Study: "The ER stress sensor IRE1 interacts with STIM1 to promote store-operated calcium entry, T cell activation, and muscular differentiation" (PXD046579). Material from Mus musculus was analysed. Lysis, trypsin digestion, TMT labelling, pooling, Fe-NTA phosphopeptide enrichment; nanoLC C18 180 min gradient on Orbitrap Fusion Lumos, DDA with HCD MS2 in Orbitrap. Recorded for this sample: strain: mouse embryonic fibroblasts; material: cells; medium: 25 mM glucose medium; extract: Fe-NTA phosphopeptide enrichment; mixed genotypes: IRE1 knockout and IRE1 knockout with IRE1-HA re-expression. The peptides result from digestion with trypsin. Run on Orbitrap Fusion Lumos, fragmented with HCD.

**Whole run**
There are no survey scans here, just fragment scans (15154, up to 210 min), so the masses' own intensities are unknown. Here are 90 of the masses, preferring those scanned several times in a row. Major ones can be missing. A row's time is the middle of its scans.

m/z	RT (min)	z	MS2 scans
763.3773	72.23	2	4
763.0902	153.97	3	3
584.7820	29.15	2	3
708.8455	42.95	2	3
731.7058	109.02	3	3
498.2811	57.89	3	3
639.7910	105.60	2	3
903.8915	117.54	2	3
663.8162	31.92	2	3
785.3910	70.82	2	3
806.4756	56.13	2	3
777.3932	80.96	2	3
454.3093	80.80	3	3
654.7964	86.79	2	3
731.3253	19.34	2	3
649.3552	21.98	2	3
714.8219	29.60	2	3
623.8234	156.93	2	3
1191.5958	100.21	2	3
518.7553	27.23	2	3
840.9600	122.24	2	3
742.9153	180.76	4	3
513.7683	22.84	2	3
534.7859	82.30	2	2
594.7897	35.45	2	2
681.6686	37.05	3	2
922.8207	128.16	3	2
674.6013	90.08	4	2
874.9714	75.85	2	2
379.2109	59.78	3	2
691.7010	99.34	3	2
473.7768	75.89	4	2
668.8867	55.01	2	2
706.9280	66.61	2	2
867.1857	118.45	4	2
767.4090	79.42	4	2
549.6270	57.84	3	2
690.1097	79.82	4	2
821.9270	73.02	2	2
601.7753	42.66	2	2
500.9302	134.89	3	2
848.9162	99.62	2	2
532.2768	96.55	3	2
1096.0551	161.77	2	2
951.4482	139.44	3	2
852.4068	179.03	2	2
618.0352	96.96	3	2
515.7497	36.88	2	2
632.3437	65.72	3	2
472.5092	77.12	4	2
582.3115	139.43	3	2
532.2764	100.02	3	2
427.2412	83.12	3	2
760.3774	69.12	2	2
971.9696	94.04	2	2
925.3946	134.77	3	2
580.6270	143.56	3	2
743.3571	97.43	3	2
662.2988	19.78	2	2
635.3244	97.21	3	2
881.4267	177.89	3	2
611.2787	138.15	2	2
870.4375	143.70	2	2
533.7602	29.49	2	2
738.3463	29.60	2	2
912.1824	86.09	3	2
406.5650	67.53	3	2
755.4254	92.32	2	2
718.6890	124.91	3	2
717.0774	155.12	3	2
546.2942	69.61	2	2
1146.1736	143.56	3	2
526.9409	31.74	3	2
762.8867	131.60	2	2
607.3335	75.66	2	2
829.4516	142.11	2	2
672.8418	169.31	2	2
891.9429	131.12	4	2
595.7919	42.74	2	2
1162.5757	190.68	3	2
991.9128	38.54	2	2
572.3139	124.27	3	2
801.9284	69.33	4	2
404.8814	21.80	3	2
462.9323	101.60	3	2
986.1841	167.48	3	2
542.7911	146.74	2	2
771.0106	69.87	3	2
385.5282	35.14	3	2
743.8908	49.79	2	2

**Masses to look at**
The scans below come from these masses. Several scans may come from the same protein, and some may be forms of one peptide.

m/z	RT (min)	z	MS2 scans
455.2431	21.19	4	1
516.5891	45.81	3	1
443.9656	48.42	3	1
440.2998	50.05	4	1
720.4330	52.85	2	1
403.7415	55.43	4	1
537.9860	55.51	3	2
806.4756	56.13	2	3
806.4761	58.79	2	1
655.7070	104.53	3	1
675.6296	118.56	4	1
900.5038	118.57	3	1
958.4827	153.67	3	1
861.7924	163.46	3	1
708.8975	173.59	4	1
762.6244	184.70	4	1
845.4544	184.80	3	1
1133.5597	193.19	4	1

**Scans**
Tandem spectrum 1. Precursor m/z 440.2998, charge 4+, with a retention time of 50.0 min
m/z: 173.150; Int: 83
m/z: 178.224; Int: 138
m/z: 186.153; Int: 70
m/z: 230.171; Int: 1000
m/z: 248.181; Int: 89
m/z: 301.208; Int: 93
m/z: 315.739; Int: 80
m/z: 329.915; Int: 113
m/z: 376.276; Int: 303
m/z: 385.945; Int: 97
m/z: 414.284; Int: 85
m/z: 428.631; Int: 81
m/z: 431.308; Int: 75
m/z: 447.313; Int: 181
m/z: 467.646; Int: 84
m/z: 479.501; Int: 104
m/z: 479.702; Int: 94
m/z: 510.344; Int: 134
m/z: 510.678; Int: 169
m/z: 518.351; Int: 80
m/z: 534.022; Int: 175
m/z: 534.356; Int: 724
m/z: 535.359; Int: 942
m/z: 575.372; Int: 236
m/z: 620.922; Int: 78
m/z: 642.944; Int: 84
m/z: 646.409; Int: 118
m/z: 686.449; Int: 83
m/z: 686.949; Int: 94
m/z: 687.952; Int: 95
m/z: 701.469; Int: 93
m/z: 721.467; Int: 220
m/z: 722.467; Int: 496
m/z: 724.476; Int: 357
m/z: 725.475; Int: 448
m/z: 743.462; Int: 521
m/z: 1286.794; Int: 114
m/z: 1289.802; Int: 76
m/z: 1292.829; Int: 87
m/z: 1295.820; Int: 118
Peptide candidates:
1) [TMT6plex]-AK[TMT6plex]K[TMT6plex]PAGAAK[TMT6plex] | 99%
Protein: Histone H1.3 (H1-3, P43277) (or a close relative)
Peak labels: y1 = 376.276, y2 = 447.313, y3 = 518.351, y4 = 575.372, y5 = 646.409, y6 = 743.462, b1 = 301.208, b6^2 = 620.922, b6^3 = 414.284, intact tag = 230.171

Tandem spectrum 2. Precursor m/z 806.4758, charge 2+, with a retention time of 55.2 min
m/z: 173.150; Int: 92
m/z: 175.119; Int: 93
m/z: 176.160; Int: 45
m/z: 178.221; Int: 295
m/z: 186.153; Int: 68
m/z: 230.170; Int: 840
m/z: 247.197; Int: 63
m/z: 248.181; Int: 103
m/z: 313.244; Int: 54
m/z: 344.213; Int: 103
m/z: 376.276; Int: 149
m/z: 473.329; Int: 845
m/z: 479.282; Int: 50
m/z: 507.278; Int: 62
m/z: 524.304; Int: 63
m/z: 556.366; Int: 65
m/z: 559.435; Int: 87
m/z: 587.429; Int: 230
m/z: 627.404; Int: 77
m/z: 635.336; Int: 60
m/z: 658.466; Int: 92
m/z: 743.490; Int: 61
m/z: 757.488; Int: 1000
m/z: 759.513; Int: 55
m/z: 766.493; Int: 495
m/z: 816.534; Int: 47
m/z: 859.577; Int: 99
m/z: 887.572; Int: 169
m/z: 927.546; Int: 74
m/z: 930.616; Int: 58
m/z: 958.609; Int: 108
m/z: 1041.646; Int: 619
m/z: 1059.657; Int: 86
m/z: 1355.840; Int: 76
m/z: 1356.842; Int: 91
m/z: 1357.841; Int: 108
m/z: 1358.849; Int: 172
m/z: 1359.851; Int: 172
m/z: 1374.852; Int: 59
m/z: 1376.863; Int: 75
Peptide candidates:
1) [TMT6plex]-K[TMT6plex]ATGAAT[Phospho]PK[TMT6plex] | 99%
Protein: Histone H1.3 (H1-3, P43277) (or a close relative)
Peak labels: y1 = 376.276, y2 = 473.329, b1 = 587.429, b2 = 658.466, b3 = 759.513, b4 = 816.534, b5 = 887.572, b6 = 958.609, y3-H3PO4 = 556.366, y4-H3PO4 = 627.404, y8-H3PO4 = 927.546, b7-H3PO4 = 1041.646, a1 = 559.435, a5 = 859.577, a6 = 930.616, precursor-H3PO4^2 = 757.488, intact tag = 230.170

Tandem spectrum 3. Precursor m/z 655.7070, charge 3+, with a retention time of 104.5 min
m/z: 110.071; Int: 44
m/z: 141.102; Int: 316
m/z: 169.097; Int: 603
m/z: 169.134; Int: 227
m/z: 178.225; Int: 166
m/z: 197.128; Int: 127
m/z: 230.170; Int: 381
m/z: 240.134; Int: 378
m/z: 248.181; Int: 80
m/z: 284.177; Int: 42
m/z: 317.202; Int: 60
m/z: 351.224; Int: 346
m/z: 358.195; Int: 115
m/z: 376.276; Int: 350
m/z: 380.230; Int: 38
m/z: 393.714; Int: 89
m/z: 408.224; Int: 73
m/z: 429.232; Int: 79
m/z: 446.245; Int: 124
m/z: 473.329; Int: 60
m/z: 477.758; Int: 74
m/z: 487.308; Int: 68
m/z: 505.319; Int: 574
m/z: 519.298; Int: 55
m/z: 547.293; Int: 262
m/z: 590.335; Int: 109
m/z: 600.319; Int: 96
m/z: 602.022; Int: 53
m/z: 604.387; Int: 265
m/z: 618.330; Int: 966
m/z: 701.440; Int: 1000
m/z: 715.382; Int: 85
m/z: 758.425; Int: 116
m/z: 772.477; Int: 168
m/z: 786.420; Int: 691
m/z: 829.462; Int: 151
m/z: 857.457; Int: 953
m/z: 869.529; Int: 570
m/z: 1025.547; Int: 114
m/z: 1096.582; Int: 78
Peptide candidates:
1) [TMT6plex]-SETAPAAPAAPAPVEK[TMT6plex] | 99%
Protein: Histone H1.3 (H1-3, P43277)
Peak labels: y1 = 376.276, y2 = 505.319, y3 = 604.387, y4 = 701.440, y4^2 = 351.224, y5 = 772.477, y6 = 869.529, b1 = 317.202, b2 = 446.245, b3 = 547.293, b4 = 618.330, b5 = 715.382, b6 = 786.420, b7 = 857.457, b9 = 1025.547, b10 = 1096.582, y2-H2O = 487.308, b4-H2O = 600.319, a3 = 519.298, a4 = 590.335, a6 = 758.425, a7 = 829.462, internal AP-CO = 141.102, internal AP = 169.097, internal PV-CO = 169.134, internal PV = 197.128, internal APA = 240.134, internal PAAPA = 408.224, intact tag = 230.170

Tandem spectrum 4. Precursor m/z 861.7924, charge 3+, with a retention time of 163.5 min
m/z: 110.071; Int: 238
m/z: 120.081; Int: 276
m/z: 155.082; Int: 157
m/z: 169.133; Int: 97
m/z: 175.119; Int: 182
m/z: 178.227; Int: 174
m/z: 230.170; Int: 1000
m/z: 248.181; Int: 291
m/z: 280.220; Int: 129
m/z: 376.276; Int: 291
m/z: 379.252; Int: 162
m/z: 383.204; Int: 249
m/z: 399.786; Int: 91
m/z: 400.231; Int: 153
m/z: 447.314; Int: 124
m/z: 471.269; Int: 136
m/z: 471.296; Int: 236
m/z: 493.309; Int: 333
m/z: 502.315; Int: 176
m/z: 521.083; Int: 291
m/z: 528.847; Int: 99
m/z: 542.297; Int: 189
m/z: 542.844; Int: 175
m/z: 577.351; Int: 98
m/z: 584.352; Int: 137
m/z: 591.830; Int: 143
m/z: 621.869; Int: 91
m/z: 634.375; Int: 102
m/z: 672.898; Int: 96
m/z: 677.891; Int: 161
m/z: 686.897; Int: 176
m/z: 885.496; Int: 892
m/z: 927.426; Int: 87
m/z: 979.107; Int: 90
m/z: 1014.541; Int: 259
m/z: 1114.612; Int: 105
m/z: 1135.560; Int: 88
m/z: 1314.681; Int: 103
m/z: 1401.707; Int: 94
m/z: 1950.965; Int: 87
Peptide candidates:
1) [TMT6plex]-K[TMT6plex]TS[Phospho]LDVSNSVEPGFLAPGAR | 80%
2) [TMT6plex]-K[TMT6plex]T[Phospho]SLDVSNSVEPGFLAPGAR | 20%
Too few site-determining ions to place the modification firmly.
Protein: Neuron navigator 1 (Nav1, Q8CH77)
Peak labels, assuming the first: y1 = 175.119, y4 = 400.231, y5 = 471.269, y6 = 584.352, y9 = 885.496, y10 = 1014.541, y13 = 1314.681, y14 = 1401.707, b5^2 = 542.297, b6^2 = 591.830, y4-NH3 = 383.204, b3-H3PO4^2 = 379.252, b5-H3PO4^2 = 493.309, b6-H3PO4^2 = 542.844, b9-H3PO4^2 = 686.897, internal PG = 155.082, imm F = 120.081, intact tag = 230.170

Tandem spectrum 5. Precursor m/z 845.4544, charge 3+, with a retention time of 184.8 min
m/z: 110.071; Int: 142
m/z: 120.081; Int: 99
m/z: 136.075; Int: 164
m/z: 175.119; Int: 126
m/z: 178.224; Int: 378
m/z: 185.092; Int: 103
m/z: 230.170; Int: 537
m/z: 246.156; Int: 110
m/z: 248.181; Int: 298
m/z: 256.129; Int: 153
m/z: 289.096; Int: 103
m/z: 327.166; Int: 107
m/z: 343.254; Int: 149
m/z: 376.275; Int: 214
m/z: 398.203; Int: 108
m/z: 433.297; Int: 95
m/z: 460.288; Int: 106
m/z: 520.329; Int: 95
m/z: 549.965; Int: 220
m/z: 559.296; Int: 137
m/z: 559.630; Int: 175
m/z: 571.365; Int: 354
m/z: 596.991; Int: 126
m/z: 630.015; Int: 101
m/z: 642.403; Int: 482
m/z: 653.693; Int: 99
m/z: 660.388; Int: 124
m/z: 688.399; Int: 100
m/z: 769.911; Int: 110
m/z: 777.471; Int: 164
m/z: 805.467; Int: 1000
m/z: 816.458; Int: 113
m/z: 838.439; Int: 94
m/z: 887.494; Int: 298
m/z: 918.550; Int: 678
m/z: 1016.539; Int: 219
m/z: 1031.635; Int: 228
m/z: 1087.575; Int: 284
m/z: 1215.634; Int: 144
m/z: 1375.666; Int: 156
Peptide candidates:
1) [TMT6plex]-LIDAYIIQC[Carbamidomethyl]QAEAQEVTIAR | 99%
Protein: BRO1 domain-containing protein BROX (Brox, Q8K2Q7)
Peak labels: y1 = 175.119, y2 = 246.156, y4 = 460.288, y6 = 688.399, y7 = 816.458, y8 = 887.494, y9 = 1016.539, y10 = 1087.575, y11 = 1215.634, y12 = 1375.666, b1 = 343.254, b3 = 571.365, b4 = 642.403, b5 = 805.467, b6 = 918.550, b7 = 1031.635, a5 = 777.471, internal QC[Carbamidomethyl] = 289.096, imm Y = 136.075, intact tag = 230.170

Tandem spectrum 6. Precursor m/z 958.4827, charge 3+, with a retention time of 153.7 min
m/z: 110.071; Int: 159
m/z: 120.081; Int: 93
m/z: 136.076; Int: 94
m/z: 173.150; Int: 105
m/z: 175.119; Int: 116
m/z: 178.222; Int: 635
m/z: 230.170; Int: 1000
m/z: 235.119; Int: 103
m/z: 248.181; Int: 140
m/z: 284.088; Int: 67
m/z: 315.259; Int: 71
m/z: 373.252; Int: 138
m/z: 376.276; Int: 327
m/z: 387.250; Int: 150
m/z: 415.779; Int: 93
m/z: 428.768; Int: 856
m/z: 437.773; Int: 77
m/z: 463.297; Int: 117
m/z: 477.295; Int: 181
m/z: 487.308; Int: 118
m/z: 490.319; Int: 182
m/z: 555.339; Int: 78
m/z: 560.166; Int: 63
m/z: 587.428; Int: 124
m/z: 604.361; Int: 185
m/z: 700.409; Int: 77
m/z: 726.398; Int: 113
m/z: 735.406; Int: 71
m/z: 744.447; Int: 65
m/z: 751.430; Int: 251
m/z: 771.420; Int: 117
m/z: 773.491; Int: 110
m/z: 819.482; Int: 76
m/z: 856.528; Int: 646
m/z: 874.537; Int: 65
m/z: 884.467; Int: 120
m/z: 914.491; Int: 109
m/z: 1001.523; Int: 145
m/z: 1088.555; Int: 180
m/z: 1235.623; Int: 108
Peptide candidates:
1) [TMT6plex]-K[TMT6plex]GET[Phospho]PPSGTSSAFSSYFNNK[TMT6plex] | 55%
2) [TMT6plex]-K[TMT6plex]GETPPS[Phospho]GTSSAFSSYFNNK[TMT6plex] | 15%
3) [TMT6plex]-K[TMT6plex]GETPPSGTSS[Phospho]AFSSYFNNK[TMT6plex] | 10%
4) [TMT6plex]-K[TMT6plex]GETPPSGTS[Phospho]SAFSSYFNNK[TMT6plex] | 10%
Too few site-determining ions to place the modification firmly.
Protein: Disabled homolog 2 (Dab2, P98078)
Peak labels, assuming the first: y1 = 376.276, y2 = 490.319, y3 = 604.361, y4 = 751.430, y5 = 914.491, y6 = 1001.523, y7 = 1088.555, b1 = 587.428, b3 = 773.491, b3^2 = 387.250, b4-H3PO4 = 856.528, b4-H3PO4^2 = 428.768, b5-H3PO4^2 = 477.295, b11-H3PO4^2 = 735.406, imm F = 120.081, imm Y = 136.076, intact tag = 230.170

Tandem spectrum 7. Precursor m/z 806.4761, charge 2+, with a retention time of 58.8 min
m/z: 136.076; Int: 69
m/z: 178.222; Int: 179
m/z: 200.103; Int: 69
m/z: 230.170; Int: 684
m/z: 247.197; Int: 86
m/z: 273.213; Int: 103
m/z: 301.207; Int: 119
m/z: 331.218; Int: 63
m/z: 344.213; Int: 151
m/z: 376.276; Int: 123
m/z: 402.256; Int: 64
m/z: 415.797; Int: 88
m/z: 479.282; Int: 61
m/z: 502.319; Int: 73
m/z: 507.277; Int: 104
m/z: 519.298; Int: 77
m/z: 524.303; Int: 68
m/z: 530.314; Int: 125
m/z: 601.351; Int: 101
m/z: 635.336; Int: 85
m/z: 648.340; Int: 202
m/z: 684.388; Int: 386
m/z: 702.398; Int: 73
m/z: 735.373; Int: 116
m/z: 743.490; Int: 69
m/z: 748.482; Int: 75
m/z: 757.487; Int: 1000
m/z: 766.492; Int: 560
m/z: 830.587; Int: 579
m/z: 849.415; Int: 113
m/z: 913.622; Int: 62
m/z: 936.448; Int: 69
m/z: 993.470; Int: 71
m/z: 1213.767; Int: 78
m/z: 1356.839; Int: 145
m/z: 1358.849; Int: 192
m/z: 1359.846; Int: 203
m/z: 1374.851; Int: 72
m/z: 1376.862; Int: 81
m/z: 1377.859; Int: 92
Peptide candidates:
1) [TMT6plex]-ATGAAT[Phospho]PK[TMT6plex]K[TMT6plex] | 99%
Protein: Histone H1.3 (H1-3, P43277) (or a close relative)
Peak labels: y1 = 376.276, y3 = 830.587, b1 = 301.207, b2 = 402.256, b4 = 530.314, b5 = 601.351, y4-H3PO4 = 913.622, y8-H3PO4 = 1213.767, b6-H3PO4 = 684.388, a1 = 273.213, a4 = 502.319, precursor-H3PO4^2 = 757.487, internal GAA = 200.103, intact tag = 230.170

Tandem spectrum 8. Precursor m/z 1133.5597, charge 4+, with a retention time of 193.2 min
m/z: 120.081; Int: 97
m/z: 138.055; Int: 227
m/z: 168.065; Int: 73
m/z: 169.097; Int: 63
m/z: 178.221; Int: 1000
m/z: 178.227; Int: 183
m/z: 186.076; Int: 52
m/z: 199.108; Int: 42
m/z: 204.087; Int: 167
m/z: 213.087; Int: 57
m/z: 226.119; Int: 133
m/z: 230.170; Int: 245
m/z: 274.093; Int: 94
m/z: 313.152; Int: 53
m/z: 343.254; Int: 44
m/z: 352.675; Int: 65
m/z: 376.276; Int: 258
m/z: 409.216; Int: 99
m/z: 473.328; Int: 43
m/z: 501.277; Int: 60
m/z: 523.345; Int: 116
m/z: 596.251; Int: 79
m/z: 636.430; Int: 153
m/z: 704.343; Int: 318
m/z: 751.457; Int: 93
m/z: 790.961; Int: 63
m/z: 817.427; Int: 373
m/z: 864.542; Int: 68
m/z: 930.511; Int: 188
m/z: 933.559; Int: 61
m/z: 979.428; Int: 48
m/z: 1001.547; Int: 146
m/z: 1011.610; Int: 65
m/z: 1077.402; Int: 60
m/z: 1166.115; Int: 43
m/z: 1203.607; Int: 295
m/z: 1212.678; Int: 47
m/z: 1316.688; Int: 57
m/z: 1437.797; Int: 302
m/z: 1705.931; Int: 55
Peptide candidates:
1) [TMT6plex]-SSANDLLASDIFASEPPGQM[Oxidation]S[Phospho]PTGQPAVPQSNFLDLFK[TMT6plex] | 65%
2) [TMT6plex]-SSANDLLASDIFAS[Phospho]EPPGQM[Oxidation]SPTGQPAVPQSNFLDLFK[TMT6plex] | 15%
3) [TMT6plex]-SSANDLLASDIFASEPPGQM[Oxidation]SPT[Phospho]GQPAVPQSNFLDLFK[TMT6plex] | 10%
Too few site-determining ions to place the modification firmly.
Protein: Disabled homolog 2 (Dab2, P98078)
Peak labels, assuming the first: y1 = 376.276, y2 = 523.345, y3 = 636.430, y4 = 751.457, y5 = 864.542, y6 = 1011.610, y8 = 1212.678, y10 = 1437.797, b5 = 704.343, b6 = 817.427, b7 = 930.511, b8 = 1001.547, b10 = 1203.607, b11 = 1316.688, internal PA = 169.097, internal PT = 199.108, internal QP = 226.119, internal PQS = 313.152, imm F = 120.081, intact tag = 230.170

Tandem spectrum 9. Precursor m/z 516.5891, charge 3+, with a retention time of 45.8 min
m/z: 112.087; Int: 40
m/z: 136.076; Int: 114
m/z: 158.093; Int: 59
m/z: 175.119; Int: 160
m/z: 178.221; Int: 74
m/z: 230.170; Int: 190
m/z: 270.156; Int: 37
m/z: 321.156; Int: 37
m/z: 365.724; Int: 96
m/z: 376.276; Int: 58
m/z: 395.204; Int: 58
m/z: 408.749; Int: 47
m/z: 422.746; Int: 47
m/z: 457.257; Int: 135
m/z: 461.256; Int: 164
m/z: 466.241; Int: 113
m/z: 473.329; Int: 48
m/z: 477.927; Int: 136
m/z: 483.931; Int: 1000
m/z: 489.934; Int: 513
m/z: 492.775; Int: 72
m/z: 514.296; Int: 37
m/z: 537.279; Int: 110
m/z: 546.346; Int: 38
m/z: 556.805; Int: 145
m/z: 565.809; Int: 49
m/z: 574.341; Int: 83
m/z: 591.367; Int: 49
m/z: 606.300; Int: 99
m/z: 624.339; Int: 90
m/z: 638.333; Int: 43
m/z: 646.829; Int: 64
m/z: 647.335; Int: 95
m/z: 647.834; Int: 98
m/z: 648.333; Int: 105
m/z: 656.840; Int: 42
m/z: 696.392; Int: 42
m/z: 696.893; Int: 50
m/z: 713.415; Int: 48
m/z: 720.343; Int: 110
Peptide candidates:
1) [TMT6plex]-SSGLRNS[Phospho]AAGYR | 99%
Protein: Leucyl-cystinyl aminopeptidase (Lnpep, Q8C129)
Peak labels: y1 = 175.119, y3 = 395.204, y4 = 466.241, y5 = 537.279, b3 = 461.256, b4 = 574.341, b5^2 = 365.724, b6^2 = 422.746, y1-NH3 = 158.093, y2-NH3 = 321.156, y6-H3PO4 = 606.300, y7-H3PO4 = 720.343, b5-NH3 = 713.415, b7-H3PO4^2 = 457.257, b8-H3PO4^2 = 492.775, b10-H3PO4^2 = 556.805, b11-H3PO4^2 = 638.333, a4 = 546.346, precursor-H3PO4^3 = 483.931, imm R-NH3 = 112.087, imm Y = 136.076, intact tag = 230.170

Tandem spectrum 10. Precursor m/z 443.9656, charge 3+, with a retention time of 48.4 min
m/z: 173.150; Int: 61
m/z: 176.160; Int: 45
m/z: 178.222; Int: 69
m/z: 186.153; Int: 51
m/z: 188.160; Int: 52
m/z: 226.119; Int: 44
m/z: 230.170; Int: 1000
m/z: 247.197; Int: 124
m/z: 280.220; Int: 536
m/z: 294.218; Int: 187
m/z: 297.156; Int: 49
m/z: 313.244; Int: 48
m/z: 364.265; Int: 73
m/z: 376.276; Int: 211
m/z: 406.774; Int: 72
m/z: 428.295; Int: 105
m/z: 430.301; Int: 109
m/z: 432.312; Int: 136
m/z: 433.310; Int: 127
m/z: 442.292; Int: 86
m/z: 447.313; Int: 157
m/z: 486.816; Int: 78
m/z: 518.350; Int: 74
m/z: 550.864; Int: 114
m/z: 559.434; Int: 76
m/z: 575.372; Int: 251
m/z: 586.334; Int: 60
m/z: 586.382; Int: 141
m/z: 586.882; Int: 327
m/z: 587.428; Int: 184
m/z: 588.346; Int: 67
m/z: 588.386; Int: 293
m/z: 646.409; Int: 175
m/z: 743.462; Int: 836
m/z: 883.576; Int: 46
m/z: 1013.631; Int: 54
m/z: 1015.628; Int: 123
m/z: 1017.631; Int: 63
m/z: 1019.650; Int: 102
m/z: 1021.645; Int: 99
Against scan 1, the neutral mass is about 428.30 Da lighter. The peaks in common include that scan's y1, y2, y3, y4, y5 and y6. Moved by the same mass, divided by the ion's charge: that scan's b6^2 to 406.774 (b4^2 here).
Peptide candidates:
1) [TMT6plex]-K[TMT6plex]PAGAAK[TMT6plex] | 99%
Protein: Histone H1.3 (H1-3, P43277) (or a close relative)
Peak labels: y1 = 376.276, y2 = 447.313, y3 = 518.350, y4 = 575.372, y5 = 646.409, y6 = 743.462, b1 = 587.428, b1^2 = 294.218, b4^2 = 406.774, b5 = 883.576, b5^2 = 442.292, a1 = 559.434, internal PAG = 226.119, internal PAGA = 297.156, intact tag = 230.170

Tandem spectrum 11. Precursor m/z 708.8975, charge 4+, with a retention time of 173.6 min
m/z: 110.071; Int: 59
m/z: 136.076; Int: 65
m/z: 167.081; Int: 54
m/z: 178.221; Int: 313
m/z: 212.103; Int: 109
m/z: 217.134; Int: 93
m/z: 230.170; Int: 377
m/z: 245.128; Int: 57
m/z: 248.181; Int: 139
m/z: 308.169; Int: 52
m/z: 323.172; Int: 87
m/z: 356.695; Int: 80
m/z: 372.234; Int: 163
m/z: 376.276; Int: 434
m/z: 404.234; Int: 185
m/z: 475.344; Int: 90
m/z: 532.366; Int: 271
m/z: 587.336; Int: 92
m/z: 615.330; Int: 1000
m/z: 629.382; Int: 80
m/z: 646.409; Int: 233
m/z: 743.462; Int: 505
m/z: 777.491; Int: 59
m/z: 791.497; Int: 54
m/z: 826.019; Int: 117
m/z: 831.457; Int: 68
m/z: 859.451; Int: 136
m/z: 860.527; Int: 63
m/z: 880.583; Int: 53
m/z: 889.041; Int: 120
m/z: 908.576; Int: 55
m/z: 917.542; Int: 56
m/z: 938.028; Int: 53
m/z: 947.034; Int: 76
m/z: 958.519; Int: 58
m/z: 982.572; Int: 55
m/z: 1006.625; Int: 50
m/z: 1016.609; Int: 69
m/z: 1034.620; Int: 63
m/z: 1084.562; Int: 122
Peptide candidates:
1) [TMT6plex]-SSPNPFVGS[Phospho]PPK[TMT6plex]GLSVPNGVK[TMT6plex] | 99%
Protein: Disabled homolog 2 (Dab2, P98078)
Peak labels: y1 = 376.276, y2 = 475.344, y3 = 532.366, y4 = 646.409, y5 = 743.462, y5^2 = 372.234, y11^2 = 777.491, y12^2 = 826.019, y14^2 = 938.028, b2 = 404.234, b4 = 615.330, b6 = 859.451, b7 = 958.519, y4-NH3 = 629.382, y13-H3PO4^2 = 860.527, y14-H3PO4^2 = 889.041, b9-H3PO4 = 1084.562, b15-H3PO4^2 = 947.034, a4 = 587.336, a6 = 831.457, internal PN = 212.103, internal PF-CO = 217.134, internal PF = 245.128, intact tag = 230.170

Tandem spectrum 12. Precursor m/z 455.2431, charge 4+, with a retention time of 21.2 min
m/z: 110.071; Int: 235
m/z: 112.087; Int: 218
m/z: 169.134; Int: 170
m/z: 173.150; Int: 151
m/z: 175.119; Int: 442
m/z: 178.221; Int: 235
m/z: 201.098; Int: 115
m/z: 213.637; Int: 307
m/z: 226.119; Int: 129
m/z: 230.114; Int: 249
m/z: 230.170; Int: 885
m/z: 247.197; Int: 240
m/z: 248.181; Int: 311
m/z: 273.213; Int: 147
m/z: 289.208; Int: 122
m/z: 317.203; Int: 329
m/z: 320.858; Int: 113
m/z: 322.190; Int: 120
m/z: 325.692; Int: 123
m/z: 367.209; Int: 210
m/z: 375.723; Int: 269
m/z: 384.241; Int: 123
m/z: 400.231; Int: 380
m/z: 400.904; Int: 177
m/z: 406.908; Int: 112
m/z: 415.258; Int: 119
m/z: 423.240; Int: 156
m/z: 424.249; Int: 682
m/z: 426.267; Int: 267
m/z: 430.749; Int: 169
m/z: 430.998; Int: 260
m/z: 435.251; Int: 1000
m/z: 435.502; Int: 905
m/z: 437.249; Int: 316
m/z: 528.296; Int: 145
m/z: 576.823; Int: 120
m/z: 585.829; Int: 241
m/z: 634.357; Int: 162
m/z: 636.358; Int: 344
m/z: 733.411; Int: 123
Peptide candidates:
1) [TMT6plex]-SHPPRS[Phospho]PPPRPQR | 85%
Protein: Leucine-rich repeat and fibronectin type-III domain-containing protein 4 (Lrfn4, Q80XU8)
Peak labels: y1 = 175.119, y3 = 400.231, y6^2 = 375.723, y7^2 = 424.249, b1 = 317.203, y5-NH3 = 636.358, y6-NH3 = 733.411, y6-NH3^2 = 367.209, b6-H3PO4^2 = 437.249, a1 = 289.208, a2 = 426.267, precursor-H3PO4^4 = 430.749, imm H = 110.071, imm R-NH3 = 112.087, intact tag = 230.170, precursor-H3PO4^4 iso1 = 430.998

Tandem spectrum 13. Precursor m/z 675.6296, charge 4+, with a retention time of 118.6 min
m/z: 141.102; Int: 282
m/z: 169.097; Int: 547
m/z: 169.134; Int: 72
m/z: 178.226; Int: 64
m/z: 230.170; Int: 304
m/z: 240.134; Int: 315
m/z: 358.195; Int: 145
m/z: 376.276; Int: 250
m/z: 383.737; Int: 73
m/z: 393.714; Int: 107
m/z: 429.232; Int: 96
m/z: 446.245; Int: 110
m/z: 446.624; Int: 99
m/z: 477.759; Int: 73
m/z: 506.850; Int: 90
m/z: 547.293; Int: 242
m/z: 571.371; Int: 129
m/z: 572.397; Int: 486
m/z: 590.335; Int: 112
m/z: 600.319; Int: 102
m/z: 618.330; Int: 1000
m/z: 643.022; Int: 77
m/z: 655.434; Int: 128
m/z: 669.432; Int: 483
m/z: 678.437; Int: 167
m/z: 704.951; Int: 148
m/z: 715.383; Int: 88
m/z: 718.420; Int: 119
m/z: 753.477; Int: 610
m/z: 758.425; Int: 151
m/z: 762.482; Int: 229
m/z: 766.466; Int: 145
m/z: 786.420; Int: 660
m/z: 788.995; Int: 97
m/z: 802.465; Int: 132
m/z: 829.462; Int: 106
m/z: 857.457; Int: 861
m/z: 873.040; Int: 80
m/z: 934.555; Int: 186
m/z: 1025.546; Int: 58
Compared with scan 3, this peptide measures about 734.39 Da heavier. Recurring here: that scan's b2, b3, b4, b5, b6, b7, b9 and y1. Shifted by that mass, divided by the ion's charge: scan 3's y4^2 to 718.420 (y8^2 here).
Peptide candidates:
1) [TMT6plex]-SETAPAAPAAPAPVEK[TMT6plex]T[Phospho]PVK[TMT6plex] | 99%
Protein: Histone H1.3 (H1-3, P43277)
Peak labels: y1 = 376.276, y3 = 572.397, y8^2 = 718.420, y10^2 = 802.465, b2 = 446.245, b3 = 547.293, b4 = 618.330, b5 = 715.383, b6 = 786.420, b7 = 857.457, b9 = 1025.546, y4-H3PO4 = 655.434, y5-H3PO4^2 = 506.850, y6-H3PO4^2 = 571.371, y8-H3PO4^2 = 669.432, y9-H3PO4^2 = 704.951, y10-H3PO4^2 = 753.477, y11-H3PO4^2 = 788.995, y13-H3PO4^2 = 873.040, b4-H2O = 600.319, a4 = 590.335, a6 = 758.425, a7 = 829.462, internal AP-CO = 141.102, internal AP = 169.097, internal APA = 240.134, intact tag = 230.170

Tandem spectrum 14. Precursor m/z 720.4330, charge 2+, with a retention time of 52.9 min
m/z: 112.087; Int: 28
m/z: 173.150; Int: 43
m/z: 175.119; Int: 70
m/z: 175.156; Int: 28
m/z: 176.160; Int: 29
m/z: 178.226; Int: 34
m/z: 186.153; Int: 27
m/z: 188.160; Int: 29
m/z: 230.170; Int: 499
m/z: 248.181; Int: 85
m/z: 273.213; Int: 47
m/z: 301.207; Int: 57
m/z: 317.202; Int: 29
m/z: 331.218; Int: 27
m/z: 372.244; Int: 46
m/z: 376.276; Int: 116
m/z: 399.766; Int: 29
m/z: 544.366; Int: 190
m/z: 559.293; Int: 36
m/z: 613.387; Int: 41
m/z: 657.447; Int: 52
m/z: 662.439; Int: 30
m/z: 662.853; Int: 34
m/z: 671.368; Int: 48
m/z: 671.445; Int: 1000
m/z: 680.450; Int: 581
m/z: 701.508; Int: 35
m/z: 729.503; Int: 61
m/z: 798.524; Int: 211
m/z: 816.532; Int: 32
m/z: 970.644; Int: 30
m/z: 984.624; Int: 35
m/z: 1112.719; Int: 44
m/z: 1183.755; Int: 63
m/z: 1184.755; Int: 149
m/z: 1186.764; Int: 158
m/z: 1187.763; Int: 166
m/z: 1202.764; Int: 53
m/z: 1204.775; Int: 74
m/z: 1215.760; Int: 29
Peptide candidates:
1) [TMT6plex]-AAK[TMT6plex]S[Phospho]PAK[TMT6plex] | 98%
Protein: Histone H1.3 (H1-3, P43277) (or a close relative)
Peak labels: y1 = 376.276, y3 = 544.366, b1 = 301.207, b2 = 372.244, b3 = 729.503, y4-H3PO4 = 613.387, y5-H3PO4 = 970.644, b4-H3PO4 = 798.524, b4-H3PO4^2 = 399.766, a1 = 273.213, a3 = 701.508, precursor-H3PO4^2 = 671.445, intact tag = 230.170

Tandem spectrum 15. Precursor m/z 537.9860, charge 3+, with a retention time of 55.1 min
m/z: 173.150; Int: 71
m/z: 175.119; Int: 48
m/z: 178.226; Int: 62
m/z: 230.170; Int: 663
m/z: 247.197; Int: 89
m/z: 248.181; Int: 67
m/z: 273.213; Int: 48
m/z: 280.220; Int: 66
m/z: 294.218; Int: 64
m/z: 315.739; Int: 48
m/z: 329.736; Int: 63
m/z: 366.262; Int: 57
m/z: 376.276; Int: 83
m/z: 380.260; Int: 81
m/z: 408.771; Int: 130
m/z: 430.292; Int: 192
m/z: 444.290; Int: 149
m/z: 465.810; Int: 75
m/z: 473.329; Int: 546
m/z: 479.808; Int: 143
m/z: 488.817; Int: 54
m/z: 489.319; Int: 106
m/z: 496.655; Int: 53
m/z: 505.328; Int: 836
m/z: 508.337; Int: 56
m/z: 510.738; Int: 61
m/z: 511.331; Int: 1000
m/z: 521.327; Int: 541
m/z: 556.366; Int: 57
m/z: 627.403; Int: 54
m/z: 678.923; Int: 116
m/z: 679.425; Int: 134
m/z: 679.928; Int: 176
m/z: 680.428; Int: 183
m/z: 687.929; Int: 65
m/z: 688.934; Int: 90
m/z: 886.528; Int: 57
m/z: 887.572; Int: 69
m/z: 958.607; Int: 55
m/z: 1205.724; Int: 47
Same neutral mass as scan 2, at another charge and at about the same time. Recurring here: that scan's b5, b6, y1 and y2.
Peptide candidates:
1) [TMT6plex]-K[TMT6plex]ATGAAT[Phospho]PK[TMT6plex] | 99%
Protein: Histone H1.3 (H1-3, P43277) (or a close relative)
Peak labels: y1 = 376.276, y2 = 473.329, b1^2 = 294.218, b2^2 = 329.736, b3^2 = 380.260, b4^2 = 408.771, b5 = 887.572, b5^2 = 444.290, b6 = 958.607, b6^2 = 479.808, y3-H3PO4 = 556.366, y4-H3PO4 = 627.403, b7-H3PO4^2 = 521.327, precursor-H3PO4^3 = 505.328, intact tag = 230.170

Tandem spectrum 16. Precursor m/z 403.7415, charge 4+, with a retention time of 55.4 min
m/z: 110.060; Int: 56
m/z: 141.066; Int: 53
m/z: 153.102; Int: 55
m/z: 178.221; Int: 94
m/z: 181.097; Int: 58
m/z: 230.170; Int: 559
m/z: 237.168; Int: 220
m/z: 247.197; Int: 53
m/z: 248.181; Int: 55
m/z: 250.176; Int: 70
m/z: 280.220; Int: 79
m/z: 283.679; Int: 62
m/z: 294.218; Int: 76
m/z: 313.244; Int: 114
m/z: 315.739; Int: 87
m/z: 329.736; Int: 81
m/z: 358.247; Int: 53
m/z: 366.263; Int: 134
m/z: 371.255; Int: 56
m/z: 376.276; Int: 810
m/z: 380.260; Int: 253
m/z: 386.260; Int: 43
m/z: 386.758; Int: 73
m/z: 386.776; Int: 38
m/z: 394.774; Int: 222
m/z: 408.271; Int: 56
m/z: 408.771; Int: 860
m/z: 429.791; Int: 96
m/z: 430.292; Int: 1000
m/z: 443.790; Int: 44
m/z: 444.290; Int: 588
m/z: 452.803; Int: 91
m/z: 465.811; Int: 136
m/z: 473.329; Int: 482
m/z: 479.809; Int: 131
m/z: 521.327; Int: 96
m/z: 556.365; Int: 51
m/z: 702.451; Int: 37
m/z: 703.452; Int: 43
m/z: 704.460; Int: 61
The same neutral mass as scan 15, in a different charge state and at about the same time. The peaks in common include that scan's b1^2, b2^2, b3^2, b4^2, b5^2, b6^2, y1 and y2.
Peptide candidates:
1) [TMT6plex]-K[TMT6plex]ATGAAT[Phospho]PK[TMT6plex] | 99%
Protein: Histone H1.3 (H1-3, P43277) (or a close relative)
Peak labels: y1 = 376.276, y2 = 473.329, y2^2 = 237.168, b1^2 = 294.218, b2^2 = 329.736, b3^2 = 380.260, b4^2 = 408.771, b5^2 = 444.290, b6^2 = 479.809, y3-H3PO4 = 556.365, b3-H2O^2 = 371.255, b7-H3PO4^2 = 521.327, intact tag = 230.170

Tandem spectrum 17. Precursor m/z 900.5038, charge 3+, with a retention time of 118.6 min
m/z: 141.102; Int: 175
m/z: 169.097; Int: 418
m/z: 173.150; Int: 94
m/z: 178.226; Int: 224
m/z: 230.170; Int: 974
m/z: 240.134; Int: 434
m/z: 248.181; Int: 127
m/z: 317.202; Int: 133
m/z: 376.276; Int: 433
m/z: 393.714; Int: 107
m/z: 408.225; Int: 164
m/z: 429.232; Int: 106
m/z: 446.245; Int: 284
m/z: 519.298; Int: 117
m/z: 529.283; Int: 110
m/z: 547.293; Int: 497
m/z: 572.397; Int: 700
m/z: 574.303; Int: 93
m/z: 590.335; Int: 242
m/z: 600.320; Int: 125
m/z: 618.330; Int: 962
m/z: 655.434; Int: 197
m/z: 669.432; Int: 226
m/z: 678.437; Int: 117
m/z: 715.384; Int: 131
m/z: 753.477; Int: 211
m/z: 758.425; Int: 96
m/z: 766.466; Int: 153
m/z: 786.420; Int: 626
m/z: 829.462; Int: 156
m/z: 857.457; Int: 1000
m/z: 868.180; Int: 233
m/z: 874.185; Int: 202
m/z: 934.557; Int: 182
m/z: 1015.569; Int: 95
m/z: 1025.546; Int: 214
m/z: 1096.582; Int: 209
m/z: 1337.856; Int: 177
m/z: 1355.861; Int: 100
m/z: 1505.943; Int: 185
Same neutral mass as scan 13, at another charge and at about the same time. The peaks in common include that scan's b3, b4, b5, b6, b7, b9, y1 and y3.
Peptide candidates:
1) [TMT6plex]-SETAPAAPAAPAPVEK[TMT6plex]T[Phospho]PVK[TMT6plex] | 99%
Protein: Histone H1.3 (H1-3, P43277)
Peak labels: y1 = 376.276, y3 = 572.397, b1 = 317.202, b2 = 446.245, b3 = 547.293, b4 = 618.330, b5 = 715.384, b6 = 786.420, b7 = 857.457, b9 = 1025.546, b10 = 1096.582, y4-H3PO4 = 655.434, y8-H3PO4 = 1337.856, y8-H3PO4^2 = 669.432, y10-H3PO4 = 1505.943, y10-H3PO4^2 = 753.477, b3-H2O = 529.283, b4-H2O = 600.320, b17-H3PO4^2 = 1015.569, a3 = 519.298, a4 = 590.335, a6 = 758.425, a7 = 829.462, internal AP-CO = 141.102, internal AP = 169.097, internal APA = 240.134, internal PAAPA = 408.225, intact tag = 230.170

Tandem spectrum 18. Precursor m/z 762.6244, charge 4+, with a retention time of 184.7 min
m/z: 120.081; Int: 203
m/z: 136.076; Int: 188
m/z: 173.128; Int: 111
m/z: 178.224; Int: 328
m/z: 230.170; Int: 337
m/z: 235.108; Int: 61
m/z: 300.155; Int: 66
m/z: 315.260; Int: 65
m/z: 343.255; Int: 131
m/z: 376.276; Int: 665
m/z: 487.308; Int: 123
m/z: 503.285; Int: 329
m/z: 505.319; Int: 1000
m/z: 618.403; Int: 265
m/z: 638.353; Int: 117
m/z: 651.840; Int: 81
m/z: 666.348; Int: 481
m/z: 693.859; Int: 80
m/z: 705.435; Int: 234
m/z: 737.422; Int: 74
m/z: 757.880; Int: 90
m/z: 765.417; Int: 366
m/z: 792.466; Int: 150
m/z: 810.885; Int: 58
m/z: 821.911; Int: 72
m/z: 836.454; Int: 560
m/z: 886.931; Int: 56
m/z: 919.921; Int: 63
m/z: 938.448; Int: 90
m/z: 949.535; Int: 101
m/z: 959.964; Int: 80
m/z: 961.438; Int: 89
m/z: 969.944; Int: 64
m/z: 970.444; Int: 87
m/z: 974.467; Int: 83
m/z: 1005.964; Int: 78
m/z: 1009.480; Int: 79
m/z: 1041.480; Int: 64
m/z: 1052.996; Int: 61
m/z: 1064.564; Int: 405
Peptide candidates:
1) [TMT6plex]-THQEDIDASNIIDDDVSSGSTIEK[TMT6plex] | 30%
Peak labels: y1 = 376.276, y2 = 505.319, y3 = 618.403, b16^2 = 1005.964, y2-H2O = 487.308, internal IDA = 300.155, intact tag = 230.170

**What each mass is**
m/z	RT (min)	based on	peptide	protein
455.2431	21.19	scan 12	[TMT6plex]-SHPPRS[Phospho]PPPRPQR	Lrfn4
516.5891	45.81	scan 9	[TMT6plex]-SSGLRNS[Phospho]AAGYR	Lnpep
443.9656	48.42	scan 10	[TMT6plex]-K[TMT6plex]PAGAAK[TMT6plex]	H1-3 (or a close relative)
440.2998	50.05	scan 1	[TMT6plex]-AK[TMT6plex]K[TMT6plex]PAGAAK[TMT6plex]	H1-3 (or a close relative)
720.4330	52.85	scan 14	[TMT6plex]-AAK[TMT6plex]S[Phospho]PAK[TMT6plex]	H1-3 (or a close relative)
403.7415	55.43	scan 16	[TMT6plex]-K[TMT6plex]ATGAAT[Phospho]PK[TMT6plex]	H1-3 (or a close relative)
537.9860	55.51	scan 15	[TMT6plex]-K[TMT6plex]ATGAAT[Phospho]PK[TMT6plex]	H1-3 (or a close relative)
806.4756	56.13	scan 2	[TMT6plex]-K[TMT6plex]ATGAAT[Phospho]PK[TMT6plex]	H1-3 (or a close relative)
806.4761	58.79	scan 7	[TMT6plex]-ATGAAT[Phospho]PK[TMT6plex]K[TMT6plex]	H1-3 (or a close relative)
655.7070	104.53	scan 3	[TMT6plex]-SETAPAAPAAPAPVEK[TMT6plex]	H1-3
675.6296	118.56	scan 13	[TMT6plex]-SETAPAAPAAPAPVEK[TMT6plex]T[Phospho]PVK[TMT6plex]	H1-3
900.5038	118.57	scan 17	[TMT6plex]-SETAPAAPAAPAPVEK[TMT6plex]T[Phospho]PVK[TMT6plex]	H1-3
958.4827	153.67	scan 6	[TMT6plex]-K[TMT6plex]GET[Phospho]PPSGTSSAFSSYFNNK[TMT6plex] (site uncertain)	Dab2
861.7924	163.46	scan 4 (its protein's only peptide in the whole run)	[TMT6plex]-K[TMT6plex]TS[Phospho]LDVSNSVEPGFLAPGAR (site uncertain)	Nav1 (rests on one peptide)
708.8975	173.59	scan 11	[TMT6plex]-SSPNPFVGS[Phospho]PPK[TMT6plex]GLSVPNGVK[TMT6plex]	Dab2
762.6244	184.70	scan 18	[TMT6plex]-THQEDIDASNIIDDDVSSGSTIEK[TMT6plex] (only a guess)	-
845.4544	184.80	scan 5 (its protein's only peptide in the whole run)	[TMT6plex]-LIDAYIIQC[Carbamidomethyl]QAEAQEVTIAR	Brox (rests on one peptide)
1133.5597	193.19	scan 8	[TMT6plex]-SSANDLLASDIFASEPPGQM[Oxidation]S[Phospho]PTGQPAVPQSNFLDLFK[TMT6plex] (site uncertain)	Dab2

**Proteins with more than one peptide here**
- Scans 1, 2, 3, 7, 10, 13, 14, 15, 16 and 17: 7 peptides of Histone H1.3 (H1-3, P43277). These scans cover residues 2-21, 129-137, 141-150 and 186-192 of its 221 residues. 5 of the peptides could also come from a close relative.
- Scans 6, 8 and 11: 3 peptides of Disabled homolog 2 (Dab2, P98078). These scans cover residues 393-413, 448-485 and 668-687 of its 766 residues.